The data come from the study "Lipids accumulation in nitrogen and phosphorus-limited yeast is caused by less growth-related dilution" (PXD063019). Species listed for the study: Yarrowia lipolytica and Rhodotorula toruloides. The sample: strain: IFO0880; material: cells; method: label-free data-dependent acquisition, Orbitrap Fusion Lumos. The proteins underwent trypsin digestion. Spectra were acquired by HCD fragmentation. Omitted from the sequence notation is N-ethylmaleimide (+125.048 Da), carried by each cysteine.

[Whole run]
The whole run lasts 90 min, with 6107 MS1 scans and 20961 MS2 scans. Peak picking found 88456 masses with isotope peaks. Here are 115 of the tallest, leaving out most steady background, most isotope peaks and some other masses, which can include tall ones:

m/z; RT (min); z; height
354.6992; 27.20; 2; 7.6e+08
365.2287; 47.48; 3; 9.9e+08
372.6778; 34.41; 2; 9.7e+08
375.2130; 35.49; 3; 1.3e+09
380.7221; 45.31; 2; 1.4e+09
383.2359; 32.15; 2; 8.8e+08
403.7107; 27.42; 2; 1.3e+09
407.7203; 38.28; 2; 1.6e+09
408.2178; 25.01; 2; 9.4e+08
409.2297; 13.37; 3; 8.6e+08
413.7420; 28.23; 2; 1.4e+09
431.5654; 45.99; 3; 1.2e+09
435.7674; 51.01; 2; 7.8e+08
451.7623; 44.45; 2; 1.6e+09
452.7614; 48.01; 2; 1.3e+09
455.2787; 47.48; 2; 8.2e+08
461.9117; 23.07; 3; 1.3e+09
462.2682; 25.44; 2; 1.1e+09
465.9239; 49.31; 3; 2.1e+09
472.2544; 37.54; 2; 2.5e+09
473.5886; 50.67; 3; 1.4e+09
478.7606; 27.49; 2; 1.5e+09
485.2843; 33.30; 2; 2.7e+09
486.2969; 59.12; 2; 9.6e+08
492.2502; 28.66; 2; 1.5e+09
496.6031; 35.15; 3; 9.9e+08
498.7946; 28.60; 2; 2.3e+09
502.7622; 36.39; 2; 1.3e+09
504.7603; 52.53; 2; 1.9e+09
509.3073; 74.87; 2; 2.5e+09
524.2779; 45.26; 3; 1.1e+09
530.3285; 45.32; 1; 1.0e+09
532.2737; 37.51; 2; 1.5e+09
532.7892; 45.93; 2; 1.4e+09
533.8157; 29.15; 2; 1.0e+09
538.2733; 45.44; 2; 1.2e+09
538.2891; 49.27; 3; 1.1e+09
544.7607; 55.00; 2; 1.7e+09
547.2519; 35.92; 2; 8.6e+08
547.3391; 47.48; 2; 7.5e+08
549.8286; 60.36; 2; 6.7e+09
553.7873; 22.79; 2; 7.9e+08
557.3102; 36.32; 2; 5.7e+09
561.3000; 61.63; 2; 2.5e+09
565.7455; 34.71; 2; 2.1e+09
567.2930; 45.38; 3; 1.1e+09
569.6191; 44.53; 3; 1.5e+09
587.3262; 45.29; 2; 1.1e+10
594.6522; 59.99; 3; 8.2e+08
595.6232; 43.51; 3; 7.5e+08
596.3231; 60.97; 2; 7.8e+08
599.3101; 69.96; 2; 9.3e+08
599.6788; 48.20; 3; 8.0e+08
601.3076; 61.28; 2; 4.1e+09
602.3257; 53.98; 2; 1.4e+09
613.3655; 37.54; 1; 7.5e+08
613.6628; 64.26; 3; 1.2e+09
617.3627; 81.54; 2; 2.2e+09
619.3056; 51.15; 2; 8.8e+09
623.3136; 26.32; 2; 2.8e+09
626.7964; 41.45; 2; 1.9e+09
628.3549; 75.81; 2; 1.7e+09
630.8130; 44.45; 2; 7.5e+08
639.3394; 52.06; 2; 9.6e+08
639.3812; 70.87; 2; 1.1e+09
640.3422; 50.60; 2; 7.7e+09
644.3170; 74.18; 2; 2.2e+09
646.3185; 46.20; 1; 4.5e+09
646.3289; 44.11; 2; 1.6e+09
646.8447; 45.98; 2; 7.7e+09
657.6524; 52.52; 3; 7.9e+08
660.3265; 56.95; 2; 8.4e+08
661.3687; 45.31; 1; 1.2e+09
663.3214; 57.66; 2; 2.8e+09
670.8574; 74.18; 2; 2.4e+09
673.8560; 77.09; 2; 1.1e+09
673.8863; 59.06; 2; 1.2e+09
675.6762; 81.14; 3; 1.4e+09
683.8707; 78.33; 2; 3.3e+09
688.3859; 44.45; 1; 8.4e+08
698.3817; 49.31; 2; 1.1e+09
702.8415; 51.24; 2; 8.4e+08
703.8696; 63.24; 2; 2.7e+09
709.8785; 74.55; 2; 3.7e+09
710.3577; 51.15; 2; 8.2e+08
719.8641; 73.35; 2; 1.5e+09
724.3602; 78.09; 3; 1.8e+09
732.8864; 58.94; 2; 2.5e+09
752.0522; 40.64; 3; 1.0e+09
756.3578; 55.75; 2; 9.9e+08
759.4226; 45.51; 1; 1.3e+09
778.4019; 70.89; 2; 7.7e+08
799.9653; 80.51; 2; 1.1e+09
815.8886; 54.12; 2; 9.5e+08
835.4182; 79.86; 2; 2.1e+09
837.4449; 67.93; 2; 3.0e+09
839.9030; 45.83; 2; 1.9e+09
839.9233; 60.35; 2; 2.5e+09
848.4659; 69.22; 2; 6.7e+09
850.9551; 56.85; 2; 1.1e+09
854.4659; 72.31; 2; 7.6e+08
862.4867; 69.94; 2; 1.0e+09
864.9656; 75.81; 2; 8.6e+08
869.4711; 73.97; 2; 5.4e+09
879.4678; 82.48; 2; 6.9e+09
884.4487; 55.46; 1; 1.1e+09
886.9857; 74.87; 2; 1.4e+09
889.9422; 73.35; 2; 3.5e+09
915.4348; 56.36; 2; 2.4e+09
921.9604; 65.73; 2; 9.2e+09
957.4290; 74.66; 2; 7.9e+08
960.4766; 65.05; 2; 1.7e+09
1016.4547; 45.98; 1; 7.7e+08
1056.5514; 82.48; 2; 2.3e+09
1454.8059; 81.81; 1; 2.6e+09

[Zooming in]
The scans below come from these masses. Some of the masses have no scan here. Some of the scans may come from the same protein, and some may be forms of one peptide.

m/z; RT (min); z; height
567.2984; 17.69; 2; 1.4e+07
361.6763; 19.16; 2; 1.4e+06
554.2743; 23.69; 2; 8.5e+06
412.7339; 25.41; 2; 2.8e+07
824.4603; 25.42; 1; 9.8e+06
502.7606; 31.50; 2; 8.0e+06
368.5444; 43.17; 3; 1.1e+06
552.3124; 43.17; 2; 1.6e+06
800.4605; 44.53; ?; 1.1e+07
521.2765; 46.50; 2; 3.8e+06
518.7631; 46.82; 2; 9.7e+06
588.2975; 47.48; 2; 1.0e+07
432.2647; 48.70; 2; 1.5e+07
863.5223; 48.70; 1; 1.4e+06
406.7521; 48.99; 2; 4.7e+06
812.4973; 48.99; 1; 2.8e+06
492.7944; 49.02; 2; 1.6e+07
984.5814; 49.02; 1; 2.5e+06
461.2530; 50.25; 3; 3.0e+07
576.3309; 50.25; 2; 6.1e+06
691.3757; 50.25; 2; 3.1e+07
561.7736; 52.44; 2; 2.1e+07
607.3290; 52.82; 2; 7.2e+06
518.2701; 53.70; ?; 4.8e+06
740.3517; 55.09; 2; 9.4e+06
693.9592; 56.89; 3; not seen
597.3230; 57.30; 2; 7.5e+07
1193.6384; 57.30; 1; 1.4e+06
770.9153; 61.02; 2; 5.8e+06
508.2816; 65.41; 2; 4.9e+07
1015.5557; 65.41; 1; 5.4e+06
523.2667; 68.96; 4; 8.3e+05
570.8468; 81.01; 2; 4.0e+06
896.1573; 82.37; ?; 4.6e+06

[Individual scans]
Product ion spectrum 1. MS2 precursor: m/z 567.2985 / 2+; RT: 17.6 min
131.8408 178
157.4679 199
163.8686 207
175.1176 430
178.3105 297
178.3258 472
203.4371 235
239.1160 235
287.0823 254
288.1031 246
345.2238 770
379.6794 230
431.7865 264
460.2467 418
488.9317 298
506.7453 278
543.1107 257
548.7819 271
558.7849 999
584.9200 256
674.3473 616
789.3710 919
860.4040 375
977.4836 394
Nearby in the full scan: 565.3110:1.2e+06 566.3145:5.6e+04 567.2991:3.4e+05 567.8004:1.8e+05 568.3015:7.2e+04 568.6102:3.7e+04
What it could be:
* RLTSTDDAVR [0.90]
From: Proline iminopeptidase (AAT19DRAFT_8952, A0A2T0AIR6)
Peak labels:
175.1176 → y1+
345.2238 → y3+
460.2467 → y4+
558.7849 → precursor-NH3++
674.3473 → b6+
789.3710 → b7+
860.4040 → b8+
977.4836 → y9+

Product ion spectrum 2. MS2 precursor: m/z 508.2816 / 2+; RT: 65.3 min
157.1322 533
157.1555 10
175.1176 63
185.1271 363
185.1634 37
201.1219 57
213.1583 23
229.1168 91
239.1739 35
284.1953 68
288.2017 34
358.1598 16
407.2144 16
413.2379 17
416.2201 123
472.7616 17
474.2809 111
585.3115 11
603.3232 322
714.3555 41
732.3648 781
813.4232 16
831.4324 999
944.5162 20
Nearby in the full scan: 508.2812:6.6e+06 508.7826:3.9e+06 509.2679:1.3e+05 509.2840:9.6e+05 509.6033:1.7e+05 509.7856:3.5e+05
What it could be:
* ALVEEWLR [0.99]
From: Ubiquinone biosynthesis protein coq9 (Rt10032_c03g1659, A0A511KBC8)
Peak labels:
157.1322 → a2+
175.1176 → y1+
185.1271 → b2+
185.1634 → internal LV-CO
201.1219 → internal VE-CO
213.1583 → internal LV
229.1168 → internal VE
284.1953 → b3+
288.2017 → y2+
358.1598 → internal VEE
407.2144 → y6-H2O++
413.2379 → b4+
416.2201 → y6++
472.7616 → y7++
474.2809 → y3+
585.3115 → y4-H2O+
603.3232 → y4+
714.3555 → y5-H2O+
732.3648 → y5+
813.4232 → y6-H2O+
831.4324 → y6+
944.5162 → y7+

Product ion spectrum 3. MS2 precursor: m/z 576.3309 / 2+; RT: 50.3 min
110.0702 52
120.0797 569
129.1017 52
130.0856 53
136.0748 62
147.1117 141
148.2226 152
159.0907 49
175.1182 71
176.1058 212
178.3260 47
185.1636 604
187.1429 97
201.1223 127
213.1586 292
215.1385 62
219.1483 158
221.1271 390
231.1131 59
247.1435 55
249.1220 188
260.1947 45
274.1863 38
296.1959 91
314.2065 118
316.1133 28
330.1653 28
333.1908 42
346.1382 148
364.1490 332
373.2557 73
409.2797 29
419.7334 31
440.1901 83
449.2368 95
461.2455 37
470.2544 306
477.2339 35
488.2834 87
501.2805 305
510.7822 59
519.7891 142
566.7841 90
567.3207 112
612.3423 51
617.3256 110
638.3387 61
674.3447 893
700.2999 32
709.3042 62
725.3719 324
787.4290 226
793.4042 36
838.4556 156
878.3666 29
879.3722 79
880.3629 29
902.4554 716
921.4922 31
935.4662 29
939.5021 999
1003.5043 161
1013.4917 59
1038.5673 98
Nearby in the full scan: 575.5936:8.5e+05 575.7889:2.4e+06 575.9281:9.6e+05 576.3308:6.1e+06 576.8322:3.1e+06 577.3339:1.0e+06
What it could be:
* IVTISHPAWK [0.99]
From: TFIID and SAGA subunit (AAT19DRAFT_13475, A0A2T0AEN7)
Peak labels:
110.0702 → immonium H
129.1017 → y1-H2O+
130.0856 → y1-NH3+
147.1117 → y1+
159.0907 → immonium W
185.1636 → a2+
187.1429 → internal TI-CO
201.1223 → internal VT
213.1586 → b2+
215.1385 → internal TI
296.1959 → b3-H2O+
314.2065 → b3+
333.1908 → y2+
409.2797 → b4-H2O+
419.7334 → y7++
461.2455 → y8-H2O++
470.2544 → y8++
501.2805 → y4+
510.7822 → y9-H2O++
519.7891 → y9++
567.3207 → precursor-H2O++
638.3387 → y5+
725.3719 → y6+
838.4556 → y7+
921.4922 → y8-H2O+
939.5021 → y8+
1038.5673 → y9+

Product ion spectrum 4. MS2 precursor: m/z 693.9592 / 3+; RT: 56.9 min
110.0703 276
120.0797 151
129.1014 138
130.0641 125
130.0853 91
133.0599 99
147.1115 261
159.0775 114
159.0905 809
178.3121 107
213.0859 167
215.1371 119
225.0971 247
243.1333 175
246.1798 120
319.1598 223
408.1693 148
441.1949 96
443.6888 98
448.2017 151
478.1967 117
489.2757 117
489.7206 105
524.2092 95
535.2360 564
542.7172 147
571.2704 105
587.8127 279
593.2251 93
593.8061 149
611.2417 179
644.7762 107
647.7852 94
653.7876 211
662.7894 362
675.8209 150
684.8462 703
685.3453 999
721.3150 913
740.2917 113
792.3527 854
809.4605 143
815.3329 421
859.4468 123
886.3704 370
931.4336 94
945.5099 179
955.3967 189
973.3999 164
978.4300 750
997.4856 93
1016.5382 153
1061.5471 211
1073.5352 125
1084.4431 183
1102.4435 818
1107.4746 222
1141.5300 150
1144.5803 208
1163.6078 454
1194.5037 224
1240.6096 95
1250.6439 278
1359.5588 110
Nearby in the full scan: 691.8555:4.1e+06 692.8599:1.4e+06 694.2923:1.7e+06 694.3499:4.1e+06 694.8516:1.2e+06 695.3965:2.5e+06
What it could be:
* HQEESFGASEWAWSEGDK [0.99]
From: histidine kinase (FGENESH: predicted gene_11.303, A0A0K3CRZ3)
Peak labels:
110.0703 → immonium H
120.0797 → immonium F
129.1014 → y1-H2O+
130.0853 → y1-NH3+
147.1115 → y1+
159.0775 → internal AS
159.0905 → immonium W
319.1598 → y3+
408.1693 → b7++
443.6888 → b8++
448.2017 → y4+
478.1967 → b9-H2O++
489.7206 → y8++
524.2092 → b4+
535.2360 → y5+
542.7172 → b10-H2O++
593.2251 → b5-H2O+
611.2417 → b5+
721.3150 → y6+
792.3527 → y7+
815.3329 → b7+
886.3704 → b8+
955.3967 → b9-H2O+
973.3999 → b9+
978.4300 → y8+
1102.4435 → b10+
1107.4746 → y9+
1194.5037 → y10+
1359.5588 → b12+
Looks chimeric with: HSFAEVIDQVSR [z=2] - b2+ 225.0971, y4+ 489.2757, y9+ 1016.5382, y10+ 1163.6078, y11+ 1250.6439

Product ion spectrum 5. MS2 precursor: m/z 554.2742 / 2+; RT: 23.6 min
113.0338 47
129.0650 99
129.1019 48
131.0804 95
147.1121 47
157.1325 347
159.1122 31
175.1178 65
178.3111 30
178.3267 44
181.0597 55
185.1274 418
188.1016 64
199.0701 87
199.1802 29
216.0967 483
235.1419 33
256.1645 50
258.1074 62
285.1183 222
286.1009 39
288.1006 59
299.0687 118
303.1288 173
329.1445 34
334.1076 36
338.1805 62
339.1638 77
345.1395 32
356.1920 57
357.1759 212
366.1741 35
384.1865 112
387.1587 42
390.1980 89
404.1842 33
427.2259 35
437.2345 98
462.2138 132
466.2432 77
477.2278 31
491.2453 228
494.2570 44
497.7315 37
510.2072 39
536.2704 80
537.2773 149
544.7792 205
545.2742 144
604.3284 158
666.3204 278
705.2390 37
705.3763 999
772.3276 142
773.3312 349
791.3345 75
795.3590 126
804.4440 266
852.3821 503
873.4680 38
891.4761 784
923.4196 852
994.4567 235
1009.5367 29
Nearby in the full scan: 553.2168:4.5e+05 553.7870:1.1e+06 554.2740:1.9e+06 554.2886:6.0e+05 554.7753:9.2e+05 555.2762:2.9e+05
What it could be:
* LAAGEEAQYR [0.99]
From: BY PROTMAP: gi|342319493|gb|EGU11441.1| Proteophosphoglycan ppg4 [Rhodotorula glutinis ATCC 204091] (FGENESH: predicted gene_13.138, A0A0K3CP30)
Peak labels:
157.1325 → a2+
175.1178 → y1+
185.1274 → b2+
256.1645 → b3+
258.1074 → internal AGE
329.1445 → internal EAQ
338.1805 → y2+
462.2138 → y8++
466.2432 → y3+
497.7315 → y9++
537.2773 → y4+
545.2742 → precursor-H2O++
666.3204 → y5+
795.3590 → y6+
852.3821 → y7+
923.4196 → y8+
994.4567 → y9+
Looks chimeric with: TNSVTITNEK [z=2] - y1+ 147.1121, b2+ 216.0967, b3+ 303.1288, y3+ 390.1980, y4+ 491.2453, y5+ 604.3284, y6+ 705.3763, y7+ 804.4440, y8+ 891.4761

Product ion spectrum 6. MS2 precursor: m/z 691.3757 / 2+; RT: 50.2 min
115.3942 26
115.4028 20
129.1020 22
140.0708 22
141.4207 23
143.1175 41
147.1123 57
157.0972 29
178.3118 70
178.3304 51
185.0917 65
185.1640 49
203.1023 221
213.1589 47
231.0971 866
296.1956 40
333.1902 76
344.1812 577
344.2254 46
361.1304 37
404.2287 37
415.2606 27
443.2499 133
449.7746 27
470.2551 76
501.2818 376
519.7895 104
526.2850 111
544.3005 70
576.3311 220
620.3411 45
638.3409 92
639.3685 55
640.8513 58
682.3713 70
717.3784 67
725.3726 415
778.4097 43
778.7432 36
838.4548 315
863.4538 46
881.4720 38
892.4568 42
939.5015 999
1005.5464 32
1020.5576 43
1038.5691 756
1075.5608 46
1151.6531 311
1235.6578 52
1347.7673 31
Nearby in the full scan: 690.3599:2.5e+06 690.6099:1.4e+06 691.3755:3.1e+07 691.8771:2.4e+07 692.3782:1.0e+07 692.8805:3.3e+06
Against scan 3, this peptide measures about 230.09 Da heavier. The two peak together, so the shorter may have broken off the longer in the ion source. Shared peaks include scan 3's y4+, y5+, y6+, y7+, y8+, y8++, y9+ and y9++. Shifted by that mass: scan 3's b2+ to 443.2499 (b4+ here), b3+ to 544.3005 (b5+ here).
What it could be:
* TEIVTISHPAWK [0.99]
From: TFIID and SAGA subunit (AAT19DRAFT_13475, A0A2T0AEN7)
Peak labels:
129.1020 → y1-H2O+
147.1123 → y1+
185.1640 → internal IV-CO
203.1023 → a2+
213.1589 → internal IV
231.0971 → b2+
333.1902 → y2+
344.1812 → b3+
404.2287 → y3+
443.2499 → b4+
470.2551 → y8++
501.2818 → y4+
519.7895 → y9++
526.2850 → b5-H2O+
544.3005 → b5+
576.3311 → y10++
638.3409 → y5+
639.3685 → b6-H2O+
640.8513 → y11++
682.3713 → precursor-H2O++
725.3726 → y6+
838.4548 → y7+
863.4538 → b8-H2O+
881.4720 → b8+
939.5015 → y8+
1020.5576 → y9-H2O+
1038.5691 → y9+
1151.6531 → y10+

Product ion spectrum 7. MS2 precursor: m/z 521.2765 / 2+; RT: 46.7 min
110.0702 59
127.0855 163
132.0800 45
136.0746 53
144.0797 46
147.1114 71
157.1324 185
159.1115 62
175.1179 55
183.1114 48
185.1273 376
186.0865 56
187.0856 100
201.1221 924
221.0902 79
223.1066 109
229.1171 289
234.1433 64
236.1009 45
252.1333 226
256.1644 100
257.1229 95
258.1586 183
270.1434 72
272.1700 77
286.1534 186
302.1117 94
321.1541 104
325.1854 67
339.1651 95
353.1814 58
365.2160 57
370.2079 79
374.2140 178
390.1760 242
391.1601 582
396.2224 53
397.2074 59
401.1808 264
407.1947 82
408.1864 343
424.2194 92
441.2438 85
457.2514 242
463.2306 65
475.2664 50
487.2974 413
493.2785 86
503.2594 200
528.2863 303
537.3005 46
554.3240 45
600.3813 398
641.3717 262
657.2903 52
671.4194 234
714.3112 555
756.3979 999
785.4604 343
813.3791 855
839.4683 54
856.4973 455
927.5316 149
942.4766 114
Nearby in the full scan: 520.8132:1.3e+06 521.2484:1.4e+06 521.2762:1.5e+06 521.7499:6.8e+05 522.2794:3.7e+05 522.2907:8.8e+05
What it could be:
* VWDLAGQPR [0.99]
From: RHTO0S29e01156g1_1 (RHTO0S_29e01156g, A0A061BI34)
Peak labels:
175.1179 → y1+
257.1229 → internal AGQ
258.1586 → a2+
272.1700 → y2+
286.1534 → b2+
401.1808 → b3+
457.2514 → y4+
463.2306 → y8-NH3++
528.2863 → y5+
641.3717 → y6+
756.3979 → y7+
942.4766 → y8+
Looks chimeric with: LAANAILAQR [z=2] - b2+ 185.1273, b3+ 256.1644, b4+ 370.2079, y3+ 374.2140, b5+ 441.2438, y4+ 487.2974, b6+ 554.3240, y5+ 600.3813, y6+ 671.4194, y7+ 785.4604, y8+ 856.4973, y9+ 927.5316

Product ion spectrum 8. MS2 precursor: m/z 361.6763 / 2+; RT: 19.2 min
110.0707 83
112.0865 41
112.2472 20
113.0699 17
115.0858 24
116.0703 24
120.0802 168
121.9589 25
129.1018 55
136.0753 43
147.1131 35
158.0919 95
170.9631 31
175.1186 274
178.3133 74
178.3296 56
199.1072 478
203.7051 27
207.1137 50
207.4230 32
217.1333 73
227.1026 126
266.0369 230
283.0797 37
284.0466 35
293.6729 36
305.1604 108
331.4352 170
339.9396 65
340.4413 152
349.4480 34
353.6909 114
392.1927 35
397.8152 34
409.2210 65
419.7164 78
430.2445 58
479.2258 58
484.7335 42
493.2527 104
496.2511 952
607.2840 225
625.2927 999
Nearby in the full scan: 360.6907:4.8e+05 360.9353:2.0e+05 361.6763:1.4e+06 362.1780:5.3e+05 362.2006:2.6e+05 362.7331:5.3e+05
What it could be: unidentified

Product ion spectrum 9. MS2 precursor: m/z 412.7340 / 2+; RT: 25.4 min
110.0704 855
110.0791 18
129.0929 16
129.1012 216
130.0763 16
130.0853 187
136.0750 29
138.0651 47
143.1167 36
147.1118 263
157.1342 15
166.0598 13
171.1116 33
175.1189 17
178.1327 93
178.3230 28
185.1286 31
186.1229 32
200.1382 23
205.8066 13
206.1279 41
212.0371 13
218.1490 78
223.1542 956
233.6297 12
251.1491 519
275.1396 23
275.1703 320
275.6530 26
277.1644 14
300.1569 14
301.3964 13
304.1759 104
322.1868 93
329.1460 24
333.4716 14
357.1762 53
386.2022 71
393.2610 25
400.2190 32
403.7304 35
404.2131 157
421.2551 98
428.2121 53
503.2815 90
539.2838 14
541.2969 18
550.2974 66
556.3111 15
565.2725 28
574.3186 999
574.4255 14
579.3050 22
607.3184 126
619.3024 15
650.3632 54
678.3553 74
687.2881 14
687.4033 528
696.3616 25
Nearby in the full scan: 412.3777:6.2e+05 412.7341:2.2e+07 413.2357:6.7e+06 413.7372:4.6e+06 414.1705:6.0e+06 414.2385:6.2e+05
What it could be:
* HLGIEQK [0.95]
From: Proline iminopeptidase (AAT19DRAFT_8952, A0A2T0AIR6)
Peak labels:
110.0704 → immonium H
129.1012 → y1-H2O+
130.0853 → y1-NH3+
143.1167 → internal LG-CO
147.1118 → y1+
171.1116 → internal LG
223.1542 → a2+
251.1491 → b2+
275.1703 → y2+
275.6530 → b5++
300.1569 → internal GIE
386.2022 → y3-H2O+
393.2610 → a4+
403.7304 → precursor-H2O++
404.2131 → y3+
421.2551 → b4+
428.2121 → internal GIEQ
550.2974 → b5+
556.3111 → y5-H2O+
574.3186 → y5+
650.3632 → a6+
678.3553 → b6+
687.4033 → y6+

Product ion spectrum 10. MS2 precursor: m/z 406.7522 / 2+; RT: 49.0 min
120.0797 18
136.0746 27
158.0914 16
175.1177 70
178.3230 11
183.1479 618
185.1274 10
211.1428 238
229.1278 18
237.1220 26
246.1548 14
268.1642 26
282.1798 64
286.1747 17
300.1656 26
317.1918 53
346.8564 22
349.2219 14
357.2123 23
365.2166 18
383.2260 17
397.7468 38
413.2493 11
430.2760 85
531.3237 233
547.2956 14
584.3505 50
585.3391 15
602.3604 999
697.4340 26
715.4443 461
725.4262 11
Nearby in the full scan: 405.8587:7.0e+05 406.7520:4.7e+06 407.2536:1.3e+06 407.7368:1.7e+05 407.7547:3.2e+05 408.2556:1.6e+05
What it could be:
* PLATLAAR [0.99]
From: TFIID and SAGA subunit (AAT19DRAFT_13475, A0A2T0AEN7)
Peak labels:
158.0914 → y1-NH3+
175.1177 → y1+
183.1479 → a2+
185.1274 → internal LA
211.1428 → b2+
229.1278 → y2-NH3+
246.1548 → y2+
268.1642 → internal LAT-H2O
282.1798 → b3+
286.1747 → internal LAT
300.1656 → y3-NH3+
317.1918 → y3+
349.2219 → y7-H2O++
357.2123 → internal ATLA
365.2166 → b4-H2O+
383.2260 → b4+
397.7468 → precursor-H2O++
413.2493 → y4-NH3+
430.2760 → y4+
531.3237 → y5+
584.3505 → y6-H2O+
585.3391 → y6-NH3+
602.3604 → y6+
697.4340 → y7-H2O+
715.4443 → y7+

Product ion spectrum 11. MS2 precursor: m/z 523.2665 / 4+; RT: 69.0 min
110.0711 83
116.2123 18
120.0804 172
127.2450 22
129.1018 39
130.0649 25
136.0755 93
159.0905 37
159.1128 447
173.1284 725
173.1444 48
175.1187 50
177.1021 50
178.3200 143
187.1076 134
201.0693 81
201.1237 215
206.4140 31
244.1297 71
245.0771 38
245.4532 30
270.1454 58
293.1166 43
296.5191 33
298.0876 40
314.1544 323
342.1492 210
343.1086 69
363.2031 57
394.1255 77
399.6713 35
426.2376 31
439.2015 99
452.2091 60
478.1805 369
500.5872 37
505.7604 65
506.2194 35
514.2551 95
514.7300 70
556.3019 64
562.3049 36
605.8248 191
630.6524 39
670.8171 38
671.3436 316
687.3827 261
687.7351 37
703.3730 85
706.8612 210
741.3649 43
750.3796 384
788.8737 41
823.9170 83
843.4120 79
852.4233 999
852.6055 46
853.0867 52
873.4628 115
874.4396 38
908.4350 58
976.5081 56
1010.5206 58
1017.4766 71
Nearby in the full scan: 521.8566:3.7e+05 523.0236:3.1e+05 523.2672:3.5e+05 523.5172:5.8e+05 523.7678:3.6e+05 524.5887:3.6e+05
What it could be:
* TVSVGFSAMSLHWPATDRK [0.99]
From: TFIID and SAGA subunit (AAT19DRAFT_13475, A0A2T0AEN7)
Peak labels:
110.0711 → immonium H
120.0804 → immonium F
129.1018 → y1-H2O+
159.0905 → immonium W
159.1128 → internal VS-CO
173.1284 → a2+
187.1076 → internal VS
201.1237 → b2+
244.1297 → internal SVG
270.1454 → b3-H2O+
426.2376 → b5-H2O+
500.5872 → y13+++
505.7604 → y8++
562.3049 → y9++
605.8248 → y10++
630.6524 → y17+++
671.3436 → y11++
687.3827 → y6+
706.8612 → y12++
741.3649 → y13-H2O++
750.3796 → y13++
823.9170 → y14++
843.4120 → y15-H2O++
852.4233 → y15++
873.4628 → y7+
1010.5206 → y8+

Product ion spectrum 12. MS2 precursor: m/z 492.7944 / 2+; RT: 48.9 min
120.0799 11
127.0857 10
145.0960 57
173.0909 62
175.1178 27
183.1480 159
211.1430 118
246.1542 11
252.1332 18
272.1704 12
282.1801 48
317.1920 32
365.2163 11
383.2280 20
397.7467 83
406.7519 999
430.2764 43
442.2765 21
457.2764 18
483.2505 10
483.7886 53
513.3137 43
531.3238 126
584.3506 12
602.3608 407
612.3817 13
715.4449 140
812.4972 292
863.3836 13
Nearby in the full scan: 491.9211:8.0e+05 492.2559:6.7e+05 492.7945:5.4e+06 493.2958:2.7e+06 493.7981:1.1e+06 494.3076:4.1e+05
Compared with scan 10, this peptide measures about 172.08 Da heavier. The two peak together, so the shorter may have broken off the longer in the ion source. The peaks in common include scan 10's y1+, y2+, y3+, y4+, y5+, y6+ and y7+. Moved by the same mass: scan 10's b2+ to 383.2280 (b4+ here).
What it could be:
* ATPLATLAAR [0.99]
From: TFIID and SAGA subunit (AAT19DRAFT_13475, A0A2T0AEN7)
Peak labels:
145.0960 → a2+
173.0909 → b2+
175.1178 → y1+
183.1480 → internal PL-CO
211.1430 → internal PL
246.1542 → y2+
252.1332 → b3-H2O+
282.1801 → internal PLA
317.1920 → y3+
365.2163 → b4-H2O+
383.2280 → b4+
397.7467 → y8-H2O++
406.7519 → y8++
430.2764 → y4+
457.2764 → y9++
483.7886 → precursor-H2O++
513.3137 → y5-H2O+
531.3238 → y5+
584.3506 → y6-H2O+
602.3608 → y6+
715.4449 → y7+
812.4972 → y8+

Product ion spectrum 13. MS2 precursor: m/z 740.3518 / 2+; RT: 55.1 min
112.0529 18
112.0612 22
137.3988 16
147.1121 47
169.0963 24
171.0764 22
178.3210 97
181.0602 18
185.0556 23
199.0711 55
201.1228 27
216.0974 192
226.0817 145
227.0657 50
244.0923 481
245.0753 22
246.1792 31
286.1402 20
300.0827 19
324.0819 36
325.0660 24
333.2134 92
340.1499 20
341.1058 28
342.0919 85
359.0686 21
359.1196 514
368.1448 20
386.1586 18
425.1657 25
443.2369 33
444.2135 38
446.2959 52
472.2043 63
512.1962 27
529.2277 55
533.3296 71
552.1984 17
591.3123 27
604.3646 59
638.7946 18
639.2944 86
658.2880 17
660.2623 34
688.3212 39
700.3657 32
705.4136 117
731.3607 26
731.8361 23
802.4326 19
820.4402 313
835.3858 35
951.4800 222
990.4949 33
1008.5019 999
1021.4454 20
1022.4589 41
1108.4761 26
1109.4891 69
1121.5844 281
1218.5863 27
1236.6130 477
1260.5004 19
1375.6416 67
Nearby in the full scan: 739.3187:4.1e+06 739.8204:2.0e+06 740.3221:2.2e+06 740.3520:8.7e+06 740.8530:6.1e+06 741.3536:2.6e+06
What it could be:
* NEDLGMDTASLSVK [0.99]
From: Microfibrillar-associated protein 1 (AAT19DRAFT_16389, A0A2T0A390)
Peak labels:
147.1121 → y1+
201.1228 → internal SL
216.0974 → a2+
226.0817 → b2-H2O+
227.0657 → b2-NH3+
244.0923 → b2+
245.0753 → internal ED
246.1792 → y2+
286.1402 → internal DLG
333.2134 → y3+
341.1058 → b3-H2O+
342.0919 → b3-NH3+
359.1196 → b3+
446.2959 → y4+
472.2043 → b4+
512.1962 → b5-NH3+
529.2277 → b5+
533.3296 → y5+
604.3646 → y6+
660.2623 → b6+
705.4136 → y7+
731.8361 → precursor-NH3++
802.4326 → y8-H2O+
820.4402 → y8+
951.4800 → y9+
990.4949 → y10-H2O+
1008.5019 → y10+
1121.5844 → y11+
1236.6130 → y12+

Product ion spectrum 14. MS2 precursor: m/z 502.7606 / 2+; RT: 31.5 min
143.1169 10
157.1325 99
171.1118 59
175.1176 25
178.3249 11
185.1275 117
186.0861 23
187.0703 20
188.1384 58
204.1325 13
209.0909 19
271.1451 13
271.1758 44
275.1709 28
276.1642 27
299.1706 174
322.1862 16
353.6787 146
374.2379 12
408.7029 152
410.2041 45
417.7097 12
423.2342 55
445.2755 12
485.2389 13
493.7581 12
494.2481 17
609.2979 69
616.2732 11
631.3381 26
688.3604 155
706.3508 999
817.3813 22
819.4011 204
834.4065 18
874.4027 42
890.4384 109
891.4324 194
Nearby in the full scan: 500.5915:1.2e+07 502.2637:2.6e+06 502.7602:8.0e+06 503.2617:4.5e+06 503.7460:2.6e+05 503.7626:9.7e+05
What it could be:
* IGQPGETFR [0.99]
From: histidine kinase (FGENESH: predicted gene_11.303, A0A0K3CRZ3)
Peak labels:
143.1169 → a2+
171.1118 → b2+
175.1176 → y1+
186.0861 → internal GQ
187.0703 → internal GE
271.1758 → a3+
299.1706 → b3+
322.1862 → y2+
353.6787 → y6++
408.7029 → y7-H2O++
417.7097 → y7++
423.2342 → y3+
493.7581 → precursor-H2O++
494.2481 → precursor-NH3++
609.2979 → y5+
706.3508 → y6+
817.3813 → y7-NH3+
834.4065 → y7+
874.4027 → y8-NH3+
891.4324 → y8+
Looks chimeric with: IAMGGEAVAGK [z=2] - b2+ 185.1275, y2+ 204.1325, y3+ 275.1709, y4+ 374.2379, y5+ 445.2755, y7+ 631.3381, y8+ 688.3604, y9+ 819.4011, y10+ 890.4384

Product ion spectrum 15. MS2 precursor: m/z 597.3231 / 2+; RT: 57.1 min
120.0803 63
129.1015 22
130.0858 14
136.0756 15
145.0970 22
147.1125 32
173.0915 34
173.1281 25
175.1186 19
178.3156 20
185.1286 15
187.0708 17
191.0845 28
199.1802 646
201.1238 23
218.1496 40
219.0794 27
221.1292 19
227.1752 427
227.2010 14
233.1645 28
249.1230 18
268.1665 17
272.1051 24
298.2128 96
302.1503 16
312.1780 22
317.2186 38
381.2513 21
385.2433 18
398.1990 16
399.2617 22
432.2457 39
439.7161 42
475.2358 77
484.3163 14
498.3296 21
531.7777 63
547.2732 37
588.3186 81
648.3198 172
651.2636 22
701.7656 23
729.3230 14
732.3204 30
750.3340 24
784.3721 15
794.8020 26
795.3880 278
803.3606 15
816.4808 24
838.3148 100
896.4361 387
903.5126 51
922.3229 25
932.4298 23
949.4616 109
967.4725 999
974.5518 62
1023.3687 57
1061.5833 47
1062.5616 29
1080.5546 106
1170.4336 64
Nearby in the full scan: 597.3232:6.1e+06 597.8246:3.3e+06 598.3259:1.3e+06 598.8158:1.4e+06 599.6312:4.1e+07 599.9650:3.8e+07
What it could be:
* LLATFTDDVAK [0.99]
From: BY PROTMAP: gi|342319417|gb|EGU11366.1| tRNA guanine-N7-methyltransferase subunit TRM82 [Rhodotorula glutinis ATCC 204091] (FGENESH: predicted gene_8.461, A0A0K3CJP8)
Peak labels:
120.0803 → immonium F
129.1015 → y1-H2O+
130.0858 → y1-NH3+
145.0970 → internal AT-CO
147.1125 → y1+
173.0915 → internal AT
185.1286 → internal LA
199.1802 → a2+
201.1238 → y2-NH3+
218.1496 → y2+
221.1292 → internal TF-CO
227.1752 → b2+
249.1230 → internal TF
298.2128 → b3+
317.2186 → y3+
381.2513 → b4-H2O+
398.1990 → y7++
399.2617 → b4+
432.2457 → y4+
439.7161 → y8-H2O++
475.2358 → y9-H2O++
531.7777 → y10-H2O++
547.2732 → y5+
588.3186 → precursor-H2O++
648.3198 → y6+
795.3880 → y7+
896.4361 → y8+
949.4616 → y9-H2O+
967.4725 → y9+
1080.5546 → y10+

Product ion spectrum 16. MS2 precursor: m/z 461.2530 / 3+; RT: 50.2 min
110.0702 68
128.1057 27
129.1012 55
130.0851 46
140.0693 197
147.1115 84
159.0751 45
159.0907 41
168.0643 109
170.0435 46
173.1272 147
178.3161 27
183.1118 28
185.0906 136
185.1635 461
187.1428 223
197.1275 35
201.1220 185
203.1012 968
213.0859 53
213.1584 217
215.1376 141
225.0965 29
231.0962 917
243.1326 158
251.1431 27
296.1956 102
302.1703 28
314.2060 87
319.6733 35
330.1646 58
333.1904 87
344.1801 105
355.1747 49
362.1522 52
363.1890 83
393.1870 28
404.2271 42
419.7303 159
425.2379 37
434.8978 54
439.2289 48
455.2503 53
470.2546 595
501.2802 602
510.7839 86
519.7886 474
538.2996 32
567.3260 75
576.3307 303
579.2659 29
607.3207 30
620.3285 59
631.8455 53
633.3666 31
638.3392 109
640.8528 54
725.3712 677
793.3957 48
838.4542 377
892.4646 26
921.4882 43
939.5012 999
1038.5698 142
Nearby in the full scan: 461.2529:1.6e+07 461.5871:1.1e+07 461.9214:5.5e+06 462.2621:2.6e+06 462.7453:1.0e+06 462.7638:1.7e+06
The same neutral mass as scan 6, in a different charge state and at about the same time. Shared peaks include scan 6's y6+, y7+, y8+, y8++, y9+, y9++, y10++ and y11++.
What it could be:
* TEIVTISHPAWK [0.99]
From: TFIID and SAGA subunit (AAT19DRAFT_13475, A0A2T0AEN7)
Peak labels:
110.0702 → immonium H
129.1012 → y1-H2O+
130.0851 → y1-NH3+
147.1115 → y1+
159.0907 → immonium W
173.1272 → internal VT-CO
183.1118 → internal VT-H2O
185.1635 → internal IV-CO
187.1428 → internal TI-CO
197.1275 → internal TI-H2O
201.1220 → internal VT
203.1012 → a2+
213.0859 → b2-H2O+
213.1584 → internal IV
215.1376 → internal TI
225.0965 → internal SH
231.0962 → b2+
243.1326 → internal EI
251.1431 → y4++
296.1956 → internal IVT-H2O
302.1703 → internal TIS
314.2060 → internal IVT
319.6733 → y5++
333.1904 → y2+
344.1801 → b3+
355.1747 → internal PAW
363.1890 → y6++
393.1870 → internal SHPA
404.2271 → y3+
419.7303 → y7++
425.2379 → b4-H2O+
439.2289 → internal TISH
455.2503 → precursor-H2O+++
470.2546 → y8++
501.2802 → y4+
510.7839 → y9-H2O++
519.7886 → y9++
567.3260 → y10-H2O++
576.3307 → y10++
631.8455 → y11-H2O++
638.3392 → y5+
640.8528 → y11++
725.3712 → y6+
838.4542 → y7+
921.4882 → y8-H2O+
939.5012 → y8+
1038.5698 → y9+

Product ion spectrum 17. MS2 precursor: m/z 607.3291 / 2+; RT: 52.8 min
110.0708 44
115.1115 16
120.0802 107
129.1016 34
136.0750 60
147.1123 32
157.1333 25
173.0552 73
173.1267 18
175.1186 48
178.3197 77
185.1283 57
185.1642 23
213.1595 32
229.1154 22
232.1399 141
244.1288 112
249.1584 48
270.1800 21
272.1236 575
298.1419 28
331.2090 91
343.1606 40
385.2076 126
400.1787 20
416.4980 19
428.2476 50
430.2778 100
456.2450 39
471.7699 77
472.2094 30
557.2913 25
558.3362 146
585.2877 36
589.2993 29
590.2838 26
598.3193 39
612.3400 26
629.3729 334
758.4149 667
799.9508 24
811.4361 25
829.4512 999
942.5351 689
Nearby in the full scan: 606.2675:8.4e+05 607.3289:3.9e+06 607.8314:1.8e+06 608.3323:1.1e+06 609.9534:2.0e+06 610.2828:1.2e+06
What it could be:
* DGVLAEAQVVGR [0.99]
From: histidine kinase (FGENESH: predicted gene_11.303, A0A0K3CRZ3)
Peak labels:
157.1333 → internal LA-CO
173.0552 → b2+
175.1186 → y1+
185.1283 → internal LA
185.1642 → internal VL-CO
213.1595 → internal VL
232.1399 → y2+
244.1288 → a3+
270.1800 → internal GVL
272.1236 → b3+
331.2090 → y3+
385.2076 → b4+
400.1787 → internal AEAQ
428.2476 → a5+
430.2778 → y4+
456.2450 → b5+
471.7699 → y9++
557.2913 → a6+
558.3362 → y5+
585.2877 → b6+
598.3193 → precursor-H2O++
612.3400 → y6-NH3+
629.3729 → y6+
758.4149 → y7+
811.4361 → y8-H2O+
829.4512 → y8+
942.5351 → y9+

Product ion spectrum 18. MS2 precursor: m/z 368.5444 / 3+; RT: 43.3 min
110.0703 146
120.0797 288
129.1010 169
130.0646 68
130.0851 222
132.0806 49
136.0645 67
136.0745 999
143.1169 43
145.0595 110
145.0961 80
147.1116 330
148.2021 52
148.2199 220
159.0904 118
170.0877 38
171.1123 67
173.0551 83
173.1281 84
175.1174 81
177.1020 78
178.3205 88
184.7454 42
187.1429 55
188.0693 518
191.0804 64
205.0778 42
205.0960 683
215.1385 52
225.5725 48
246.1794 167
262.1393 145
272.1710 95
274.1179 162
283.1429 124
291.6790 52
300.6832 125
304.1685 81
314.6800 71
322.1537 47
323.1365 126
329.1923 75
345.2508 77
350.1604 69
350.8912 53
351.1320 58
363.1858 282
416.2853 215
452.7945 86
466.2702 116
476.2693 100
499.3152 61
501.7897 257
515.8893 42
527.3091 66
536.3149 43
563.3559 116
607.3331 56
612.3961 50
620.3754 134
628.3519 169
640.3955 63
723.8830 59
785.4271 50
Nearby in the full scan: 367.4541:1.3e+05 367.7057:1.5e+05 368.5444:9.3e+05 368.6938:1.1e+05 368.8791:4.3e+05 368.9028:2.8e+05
What it could be:
* TARLWITDK [0.98]
From: TFIID and SAGA subunit (AAT19DRAFT_13475, A0A2T0AEN7)
Peak labels:
129.1010 → y1-H2O+
130.0851 → y1-NH3+
145.0961 → a2+
147.1116 → y1+
159.0904 → immonium W
262.1393 → y2+
314.6800 → b5++
329.1923 → b3+
363.1858 → y3+
466.2702 → y7++
476.2693 → y4+
501.7897 → y8++
527.3091 → internal ARLW
628.3519 → b5+

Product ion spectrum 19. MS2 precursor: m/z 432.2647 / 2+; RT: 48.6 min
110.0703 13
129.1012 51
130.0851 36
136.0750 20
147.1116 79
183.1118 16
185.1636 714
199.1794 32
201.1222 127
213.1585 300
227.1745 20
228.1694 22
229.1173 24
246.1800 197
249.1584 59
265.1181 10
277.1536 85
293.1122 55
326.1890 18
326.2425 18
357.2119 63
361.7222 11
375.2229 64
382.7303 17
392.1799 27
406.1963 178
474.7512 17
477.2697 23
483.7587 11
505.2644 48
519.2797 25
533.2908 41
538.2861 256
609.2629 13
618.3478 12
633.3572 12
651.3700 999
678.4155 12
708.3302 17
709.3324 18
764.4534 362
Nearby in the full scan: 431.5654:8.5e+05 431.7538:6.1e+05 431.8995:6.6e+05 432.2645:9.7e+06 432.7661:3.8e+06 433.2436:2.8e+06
What it could be:
* VLLYEVK [0.99]
From: Uncharacterized protein (AAT19DRAFT_14731, A0A2T0A8N6)
Peak labels:
129.1012 → y1-H2O+
130.0851 → y1-NH3+
136.0750 → immonium Y
147.1116 → y1+
185.1636 → a2+
199.1794 → internal LL-CO
201.1222 → internal EV-CO
213.1585 → b2+
227.1745 → internal LL
228.1694 → y2-H2O+
229.1173 → internal EV
246.1800 → y2+
249.1584 → internal LY-CO
265.1181 → internal YE-CO
277.1536 → internal LY
293.1122 → internal YE
326.1890 → y5++
326.2425 → b3+
357.2119 → y3-H2O+
375.2229 → y3+
382.7303 → y6++
392.1799 → internal YEV
406.1963 → internal LYE
505.2644 → internal LYEV
519.2797 → internal LLYE
538.2861 → y4+
618.3478 → b5+
633.3572 → y5-H2O+
651.3700 → y5+
764.4534 → y6+

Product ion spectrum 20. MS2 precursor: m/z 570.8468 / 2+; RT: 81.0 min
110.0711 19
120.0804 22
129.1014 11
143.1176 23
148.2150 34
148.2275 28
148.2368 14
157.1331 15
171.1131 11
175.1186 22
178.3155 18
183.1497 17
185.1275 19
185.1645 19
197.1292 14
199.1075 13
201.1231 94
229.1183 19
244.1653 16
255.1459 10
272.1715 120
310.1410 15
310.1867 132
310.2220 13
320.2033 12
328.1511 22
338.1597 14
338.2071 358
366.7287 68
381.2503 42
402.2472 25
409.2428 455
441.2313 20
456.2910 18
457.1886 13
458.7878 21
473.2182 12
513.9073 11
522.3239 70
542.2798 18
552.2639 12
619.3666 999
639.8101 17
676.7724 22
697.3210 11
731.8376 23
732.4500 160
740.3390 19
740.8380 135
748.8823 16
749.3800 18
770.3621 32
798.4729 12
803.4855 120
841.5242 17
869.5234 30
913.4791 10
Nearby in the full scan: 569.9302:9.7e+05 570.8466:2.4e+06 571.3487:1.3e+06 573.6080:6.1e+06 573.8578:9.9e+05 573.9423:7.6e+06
What it could be:
* (pyro)-QLLALPLHPR [0.99]
From: TFIID and SAGA subunit (AAT19DRAFT_13475, A0A2T0AEN7)
Peak labels:
110.0711 → immonium H
157.1331 → internal LA-CO
175.1186 → y1+
185.1275 → internal LA
197.1292 → a2+
255.1459 → y2-NH3+
272.1715 → y2+
310.1867 → y5++
338.2071 → b3+
366.7287 → y6++
381.2503 → a4+
402.2472 → y7++
409.2428 → b4+
458.7878 → y8++
522.3239 → b5+
619.3666 → y5+
732.4500 → y6+
803.4855 → y7+
841.5242 → a8+
869.5234 → b8+

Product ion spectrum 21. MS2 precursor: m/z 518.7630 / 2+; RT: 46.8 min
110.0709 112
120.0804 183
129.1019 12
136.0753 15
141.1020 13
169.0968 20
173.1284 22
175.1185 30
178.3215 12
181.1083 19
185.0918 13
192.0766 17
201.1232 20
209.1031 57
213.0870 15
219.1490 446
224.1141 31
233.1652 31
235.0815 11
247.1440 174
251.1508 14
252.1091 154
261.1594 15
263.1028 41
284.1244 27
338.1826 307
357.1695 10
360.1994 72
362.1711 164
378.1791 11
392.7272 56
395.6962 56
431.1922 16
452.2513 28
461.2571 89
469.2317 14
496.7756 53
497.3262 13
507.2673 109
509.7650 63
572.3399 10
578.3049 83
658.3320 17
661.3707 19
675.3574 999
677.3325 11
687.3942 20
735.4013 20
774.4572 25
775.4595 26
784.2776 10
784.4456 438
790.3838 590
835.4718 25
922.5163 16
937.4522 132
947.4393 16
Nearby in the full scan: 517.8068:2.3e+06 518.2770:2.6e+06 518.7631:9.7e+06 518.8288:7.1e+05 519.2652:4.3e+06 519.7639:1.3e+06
What it could be:
* VFDPAFGQR [0.99]
From: histidine kinase (FGENESH: predicted gene_11.303, A0A0K3CRZ3)
Peak labels:
120.0804 → immonium F
141.1020 → internal PA-CO
169.0968 → internal PA
175.1185 → y1+
185.0918 → internal DP-CO
213.0870 → internal DP
219.1490 → a2+
247.1440 → b2+
263.1028 → internal FD
284.1244 → internal DPA
338.1826 → y6++
360.1994 → y3+
362.1711 → b3+
395.6962 → y7++
431.1922 → internal FDPA
469.2317 → y8++
507.2673 → y4+
578.3049 → y5+
658.3320 → y6-NH3+
675.3574 → y6+
677.3325 → b6+
790.3838 → y7+
937.4522 → y8+

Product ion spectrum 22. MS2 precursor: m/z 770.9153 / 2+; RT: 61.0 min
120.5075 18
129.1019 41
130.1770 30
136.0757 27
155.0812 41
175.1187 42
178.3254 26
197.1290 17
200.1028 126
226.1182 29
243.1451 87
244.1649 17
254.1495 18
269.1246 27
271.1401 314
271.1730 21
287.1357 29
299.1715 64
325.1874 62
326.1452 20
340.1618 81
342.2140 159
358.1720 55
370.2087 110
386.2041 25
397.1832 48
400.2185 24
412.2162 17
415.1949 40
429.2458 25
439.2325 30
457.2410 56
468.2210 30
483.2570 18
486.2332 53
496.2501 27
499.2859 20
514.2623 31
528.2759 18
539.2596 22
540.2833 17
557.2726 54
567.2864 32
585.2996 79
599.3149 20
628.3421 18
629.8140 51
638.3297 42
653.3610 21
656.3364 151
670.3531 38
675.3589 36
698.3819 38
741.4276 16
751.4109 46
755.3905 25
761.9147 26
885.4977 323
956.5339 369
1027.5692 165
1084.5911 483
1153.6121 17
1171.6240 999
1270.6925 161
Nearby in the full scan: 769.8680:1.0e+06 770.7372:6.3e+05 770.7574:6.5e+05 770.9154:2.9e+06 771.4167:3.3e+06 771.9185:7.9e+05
What it could be:
* AGAAVSGAALPGGMAALR [0.99]
From: histidine kinase (FGENESH: predicted gene_11.303, A0A0K3CRZ3)
Peak labels:
155.0812 → internal PG
175.1187 → y1+
200.1028 → b3+
243.1451 → a4+
271.1401 → b4+
271.1730 → y2-NH3+
287.1357 → internal SGAA
299.1715 → internal GAAV
325.1874 → internal LPGG
342.2140 → y3-NH3+
370.2087 → b5+
429.2458 → a6+
439.2325 → b6-H2O+
457.2410 → b6+
496.2501 → b7-H2O+
514.2623 → b7+
567.2864 → b8-H2O+
585.2996 → b8+
628.3421 → a9+
638.3297 → b9-H2O+
656.3364 → b9+
675.3589 → y7+
751.4109 → b10-H2O+
755.3905 → y8-NH3+
761.9147 → precursor-H2O++
885.4977 → y9+
956.5339 → y10+
1027.5692 → y11+
1084.5911 → y12+
1153.6121 → y13-H2O+
1171.6240 → y13+
1270.6925 → y14+

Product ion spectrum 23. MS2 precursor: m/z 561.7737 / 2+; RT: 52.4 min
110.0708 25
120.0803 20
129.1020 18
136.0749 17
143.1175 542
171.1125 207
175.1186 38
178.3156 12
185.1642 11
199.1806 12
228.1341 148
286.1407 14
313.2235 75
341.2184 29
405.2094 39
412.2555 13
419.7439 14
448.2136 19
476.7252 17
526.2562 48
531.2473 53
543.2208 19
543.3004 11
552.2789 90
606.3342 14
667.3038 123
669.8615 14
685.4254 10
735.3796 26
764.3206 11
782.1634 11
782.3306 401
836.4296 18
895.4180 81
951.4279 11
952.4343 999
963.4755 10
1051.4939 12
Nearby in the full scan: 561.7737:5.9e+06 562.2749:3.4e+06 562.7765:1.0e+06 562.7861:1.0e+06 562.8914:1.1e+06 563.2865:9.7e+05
What it could be:
* AVGLDDFTER [0.99]
From: TFIID and SAGA subunit (AAT19DRAFT_13475, A0A2T0AEN7)
Peak labels:
120.0803 → immonium F
143.1175 → a2+
171.1125 → b2+
175.1186 → y1+
228.1341 → b3+
286.1407 → internal GLD
313.2235 → a4+
341.2184 → b4+
405.2094 → y3+
448.2136 → y7++
476.7252 → y8++
526.2562 → y9++
552.2789 → y4+
667.3038 → y5+
764.3206 → y6-H2O+
782.3306 → y6+
895.4180 → y7+
952.4343 → y8+

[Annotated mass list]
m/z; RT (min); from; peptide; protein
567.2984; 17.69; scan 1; RLTSTDDAVR; Proline iminopeptidase (A0A2T0AIR6)
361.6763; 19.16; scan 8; not assigned; -
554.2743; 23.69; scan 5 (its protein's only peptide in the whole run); LAAGEEAQYR; BY PROTMAP: gi|342319493|gb|EGU11441.1| Proteophosphoglycan ppg4 [Rhodotorula glutinis ATCC 204091] (A0A0K3CP30) (rests on one peptide)
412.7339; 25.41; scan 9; HLGIEQK; Proline iminopeptidase (A0A2T0AIR6)
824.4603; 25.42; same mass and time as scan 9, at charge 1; HLGIEQK; Proline iminopeptidase (A0A2T0AIR6)
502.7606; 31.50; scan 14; IGQPGETFR; histidine kinase (A0A0K3CRZ3)
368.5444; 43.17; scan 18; TARLWITDK; TFIID and SAGA subunit (A0A2T0AEN7)
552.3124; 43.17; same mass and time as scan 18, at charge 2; TARLWITDK; TFIID and SAGA subunit (A0A2T0AEN7)
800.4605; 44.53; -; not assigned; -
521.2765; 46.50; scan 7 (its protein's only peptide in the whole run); VWDLAGQPR; RHTO0S29e01156g1_1 (A0A061BI34) (rests on one peptide)
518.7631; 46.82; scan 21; VFDPAFGQR; histidine kinase (A0A0K3CRZ3)
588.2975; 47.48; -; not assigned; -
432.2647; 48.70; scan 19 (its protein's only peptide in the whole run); VLLYEVK; Uncharacterized protein (A0A2T0A8N6) (rests on one peptide)
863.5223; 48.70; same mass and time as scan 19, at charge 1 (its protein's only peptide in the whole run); VLLYEVK; Uncharacterized protein (A0A2T0A8N6) (rests on one peptide)
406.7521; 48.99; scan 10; PLATLAAR; TFIID and SAGA subunit (A0A2T0AEN7)
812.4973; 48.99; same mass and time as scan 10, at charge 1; PLATLAAR; TFIID and SAGA subunit (A0A2T0AEN7)
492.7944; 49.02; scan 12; ATPLATLAAR; TFIID and SAGA subunit (A0A2T0AEN7)
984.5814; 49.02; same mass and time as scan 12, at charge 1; ATPLATLAAR; TFIID and SAGA subunit (A0A2T0AEN7)
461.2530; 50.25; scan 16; TEIVTISHPAWK; TFIID and SAGA subunit (A0A2T0AEN7)
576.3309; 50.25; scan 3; IVTISHPAWK; TFIID and SAGA subunit (A0A2T0AEN7)
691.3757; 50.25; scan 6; TEIVTISHPAWK; TFIID and SAGA subunit (A0A2T0AEN7)
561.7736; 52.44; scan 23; AVGLDDFTER; TFIID and SAGA subunit (A0A2T0AEN7)
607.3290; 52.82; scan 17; DGVLAEAQVVGR; histidine kinase (A0A0K3CRZ3)
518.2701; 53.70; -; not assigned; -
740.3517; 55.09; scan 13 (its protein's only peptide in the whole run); NEDLGMDTASLSVK; Microfibrillar-associated protein 1 (A0A2T0A390) (rests on one peptide)
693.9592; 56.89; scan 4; HQEESFGASEWAWSEGDK; histidine kinase (A0A0K3CRZ3)
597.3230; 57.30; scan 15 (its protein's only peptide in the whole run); LLATFTDDVAK; BY PROTMAP: gi|342319417|gb|EGU11366.1| tRNA guanine-N7-methyltransferase subunit TRM82 [Rhodotorula glutinis ATCC 204091] (A0A0K3CJP8) (rests on one peptide)
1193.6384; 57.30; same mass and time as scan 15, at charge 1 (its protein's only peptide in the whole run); LLATFTDDVAK; BY PROTMAP: gi|342319417|gb|EGU11366.1| tRNA guanine-N7-methyltransferase subunit TRM82 [Rhodotorula glutinis ATCC 204091] (A0A0K3CJP8) (rests on one peptide)
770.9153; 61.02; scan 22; AGAAVSGAALPGGMAALR; histidine kinase (A0A0K3CRZ3)
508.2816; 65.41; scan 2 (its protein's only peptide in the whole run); ALVEEWLR; Ubiquinone biosynthesis protein coq9 (A0A511KBC8) (rests on one peptide)
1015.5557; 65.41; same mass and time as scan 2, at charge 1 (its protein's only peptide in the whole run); ALVEEWLR; Ubiquinone biosynthesis protein coq9 (A0A511KBC8) (rests on one peptide)
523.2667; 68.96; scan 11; TVSVGFSAMSLHWPATDRK; TFIID and SAGA subunit (A0A2T0AEN7)
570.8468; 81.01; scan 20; (pyro)-QLLALPLHPR; TFIID and SAGA subunit (A0A2T0AEN7)
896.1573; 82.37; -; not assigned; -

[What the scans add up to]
- Scans 1 and 9: 2 peptides of Proline iminopeptidase (AAT19DRAFT_8952, A0A2T0AIR6). These scans cover residues 126-132 and 211-220 of its 347 residues.
- Scans 3, 6, 10, 11, 12, 16, 18, 20 and 23: 8 peptides of TFIID and SAGA subunit (AAT19DRAFT_13475, A0A2T0AEN7). These scans cover residues 75-84, 625-633, 1101-1110, 1647-1665, 1810-1819 and 1840-1851 of its 1967 residues.
- Scans 4, 14, 17, 21 and 22: 5 peptides of histidine kinase (FGENESH: predicted gene_11.303, A0A0K3CRZ3). These scans cover residues 117-134, 332-349, 687-695, 783-791 and 1081-1092 of its 1632 residues.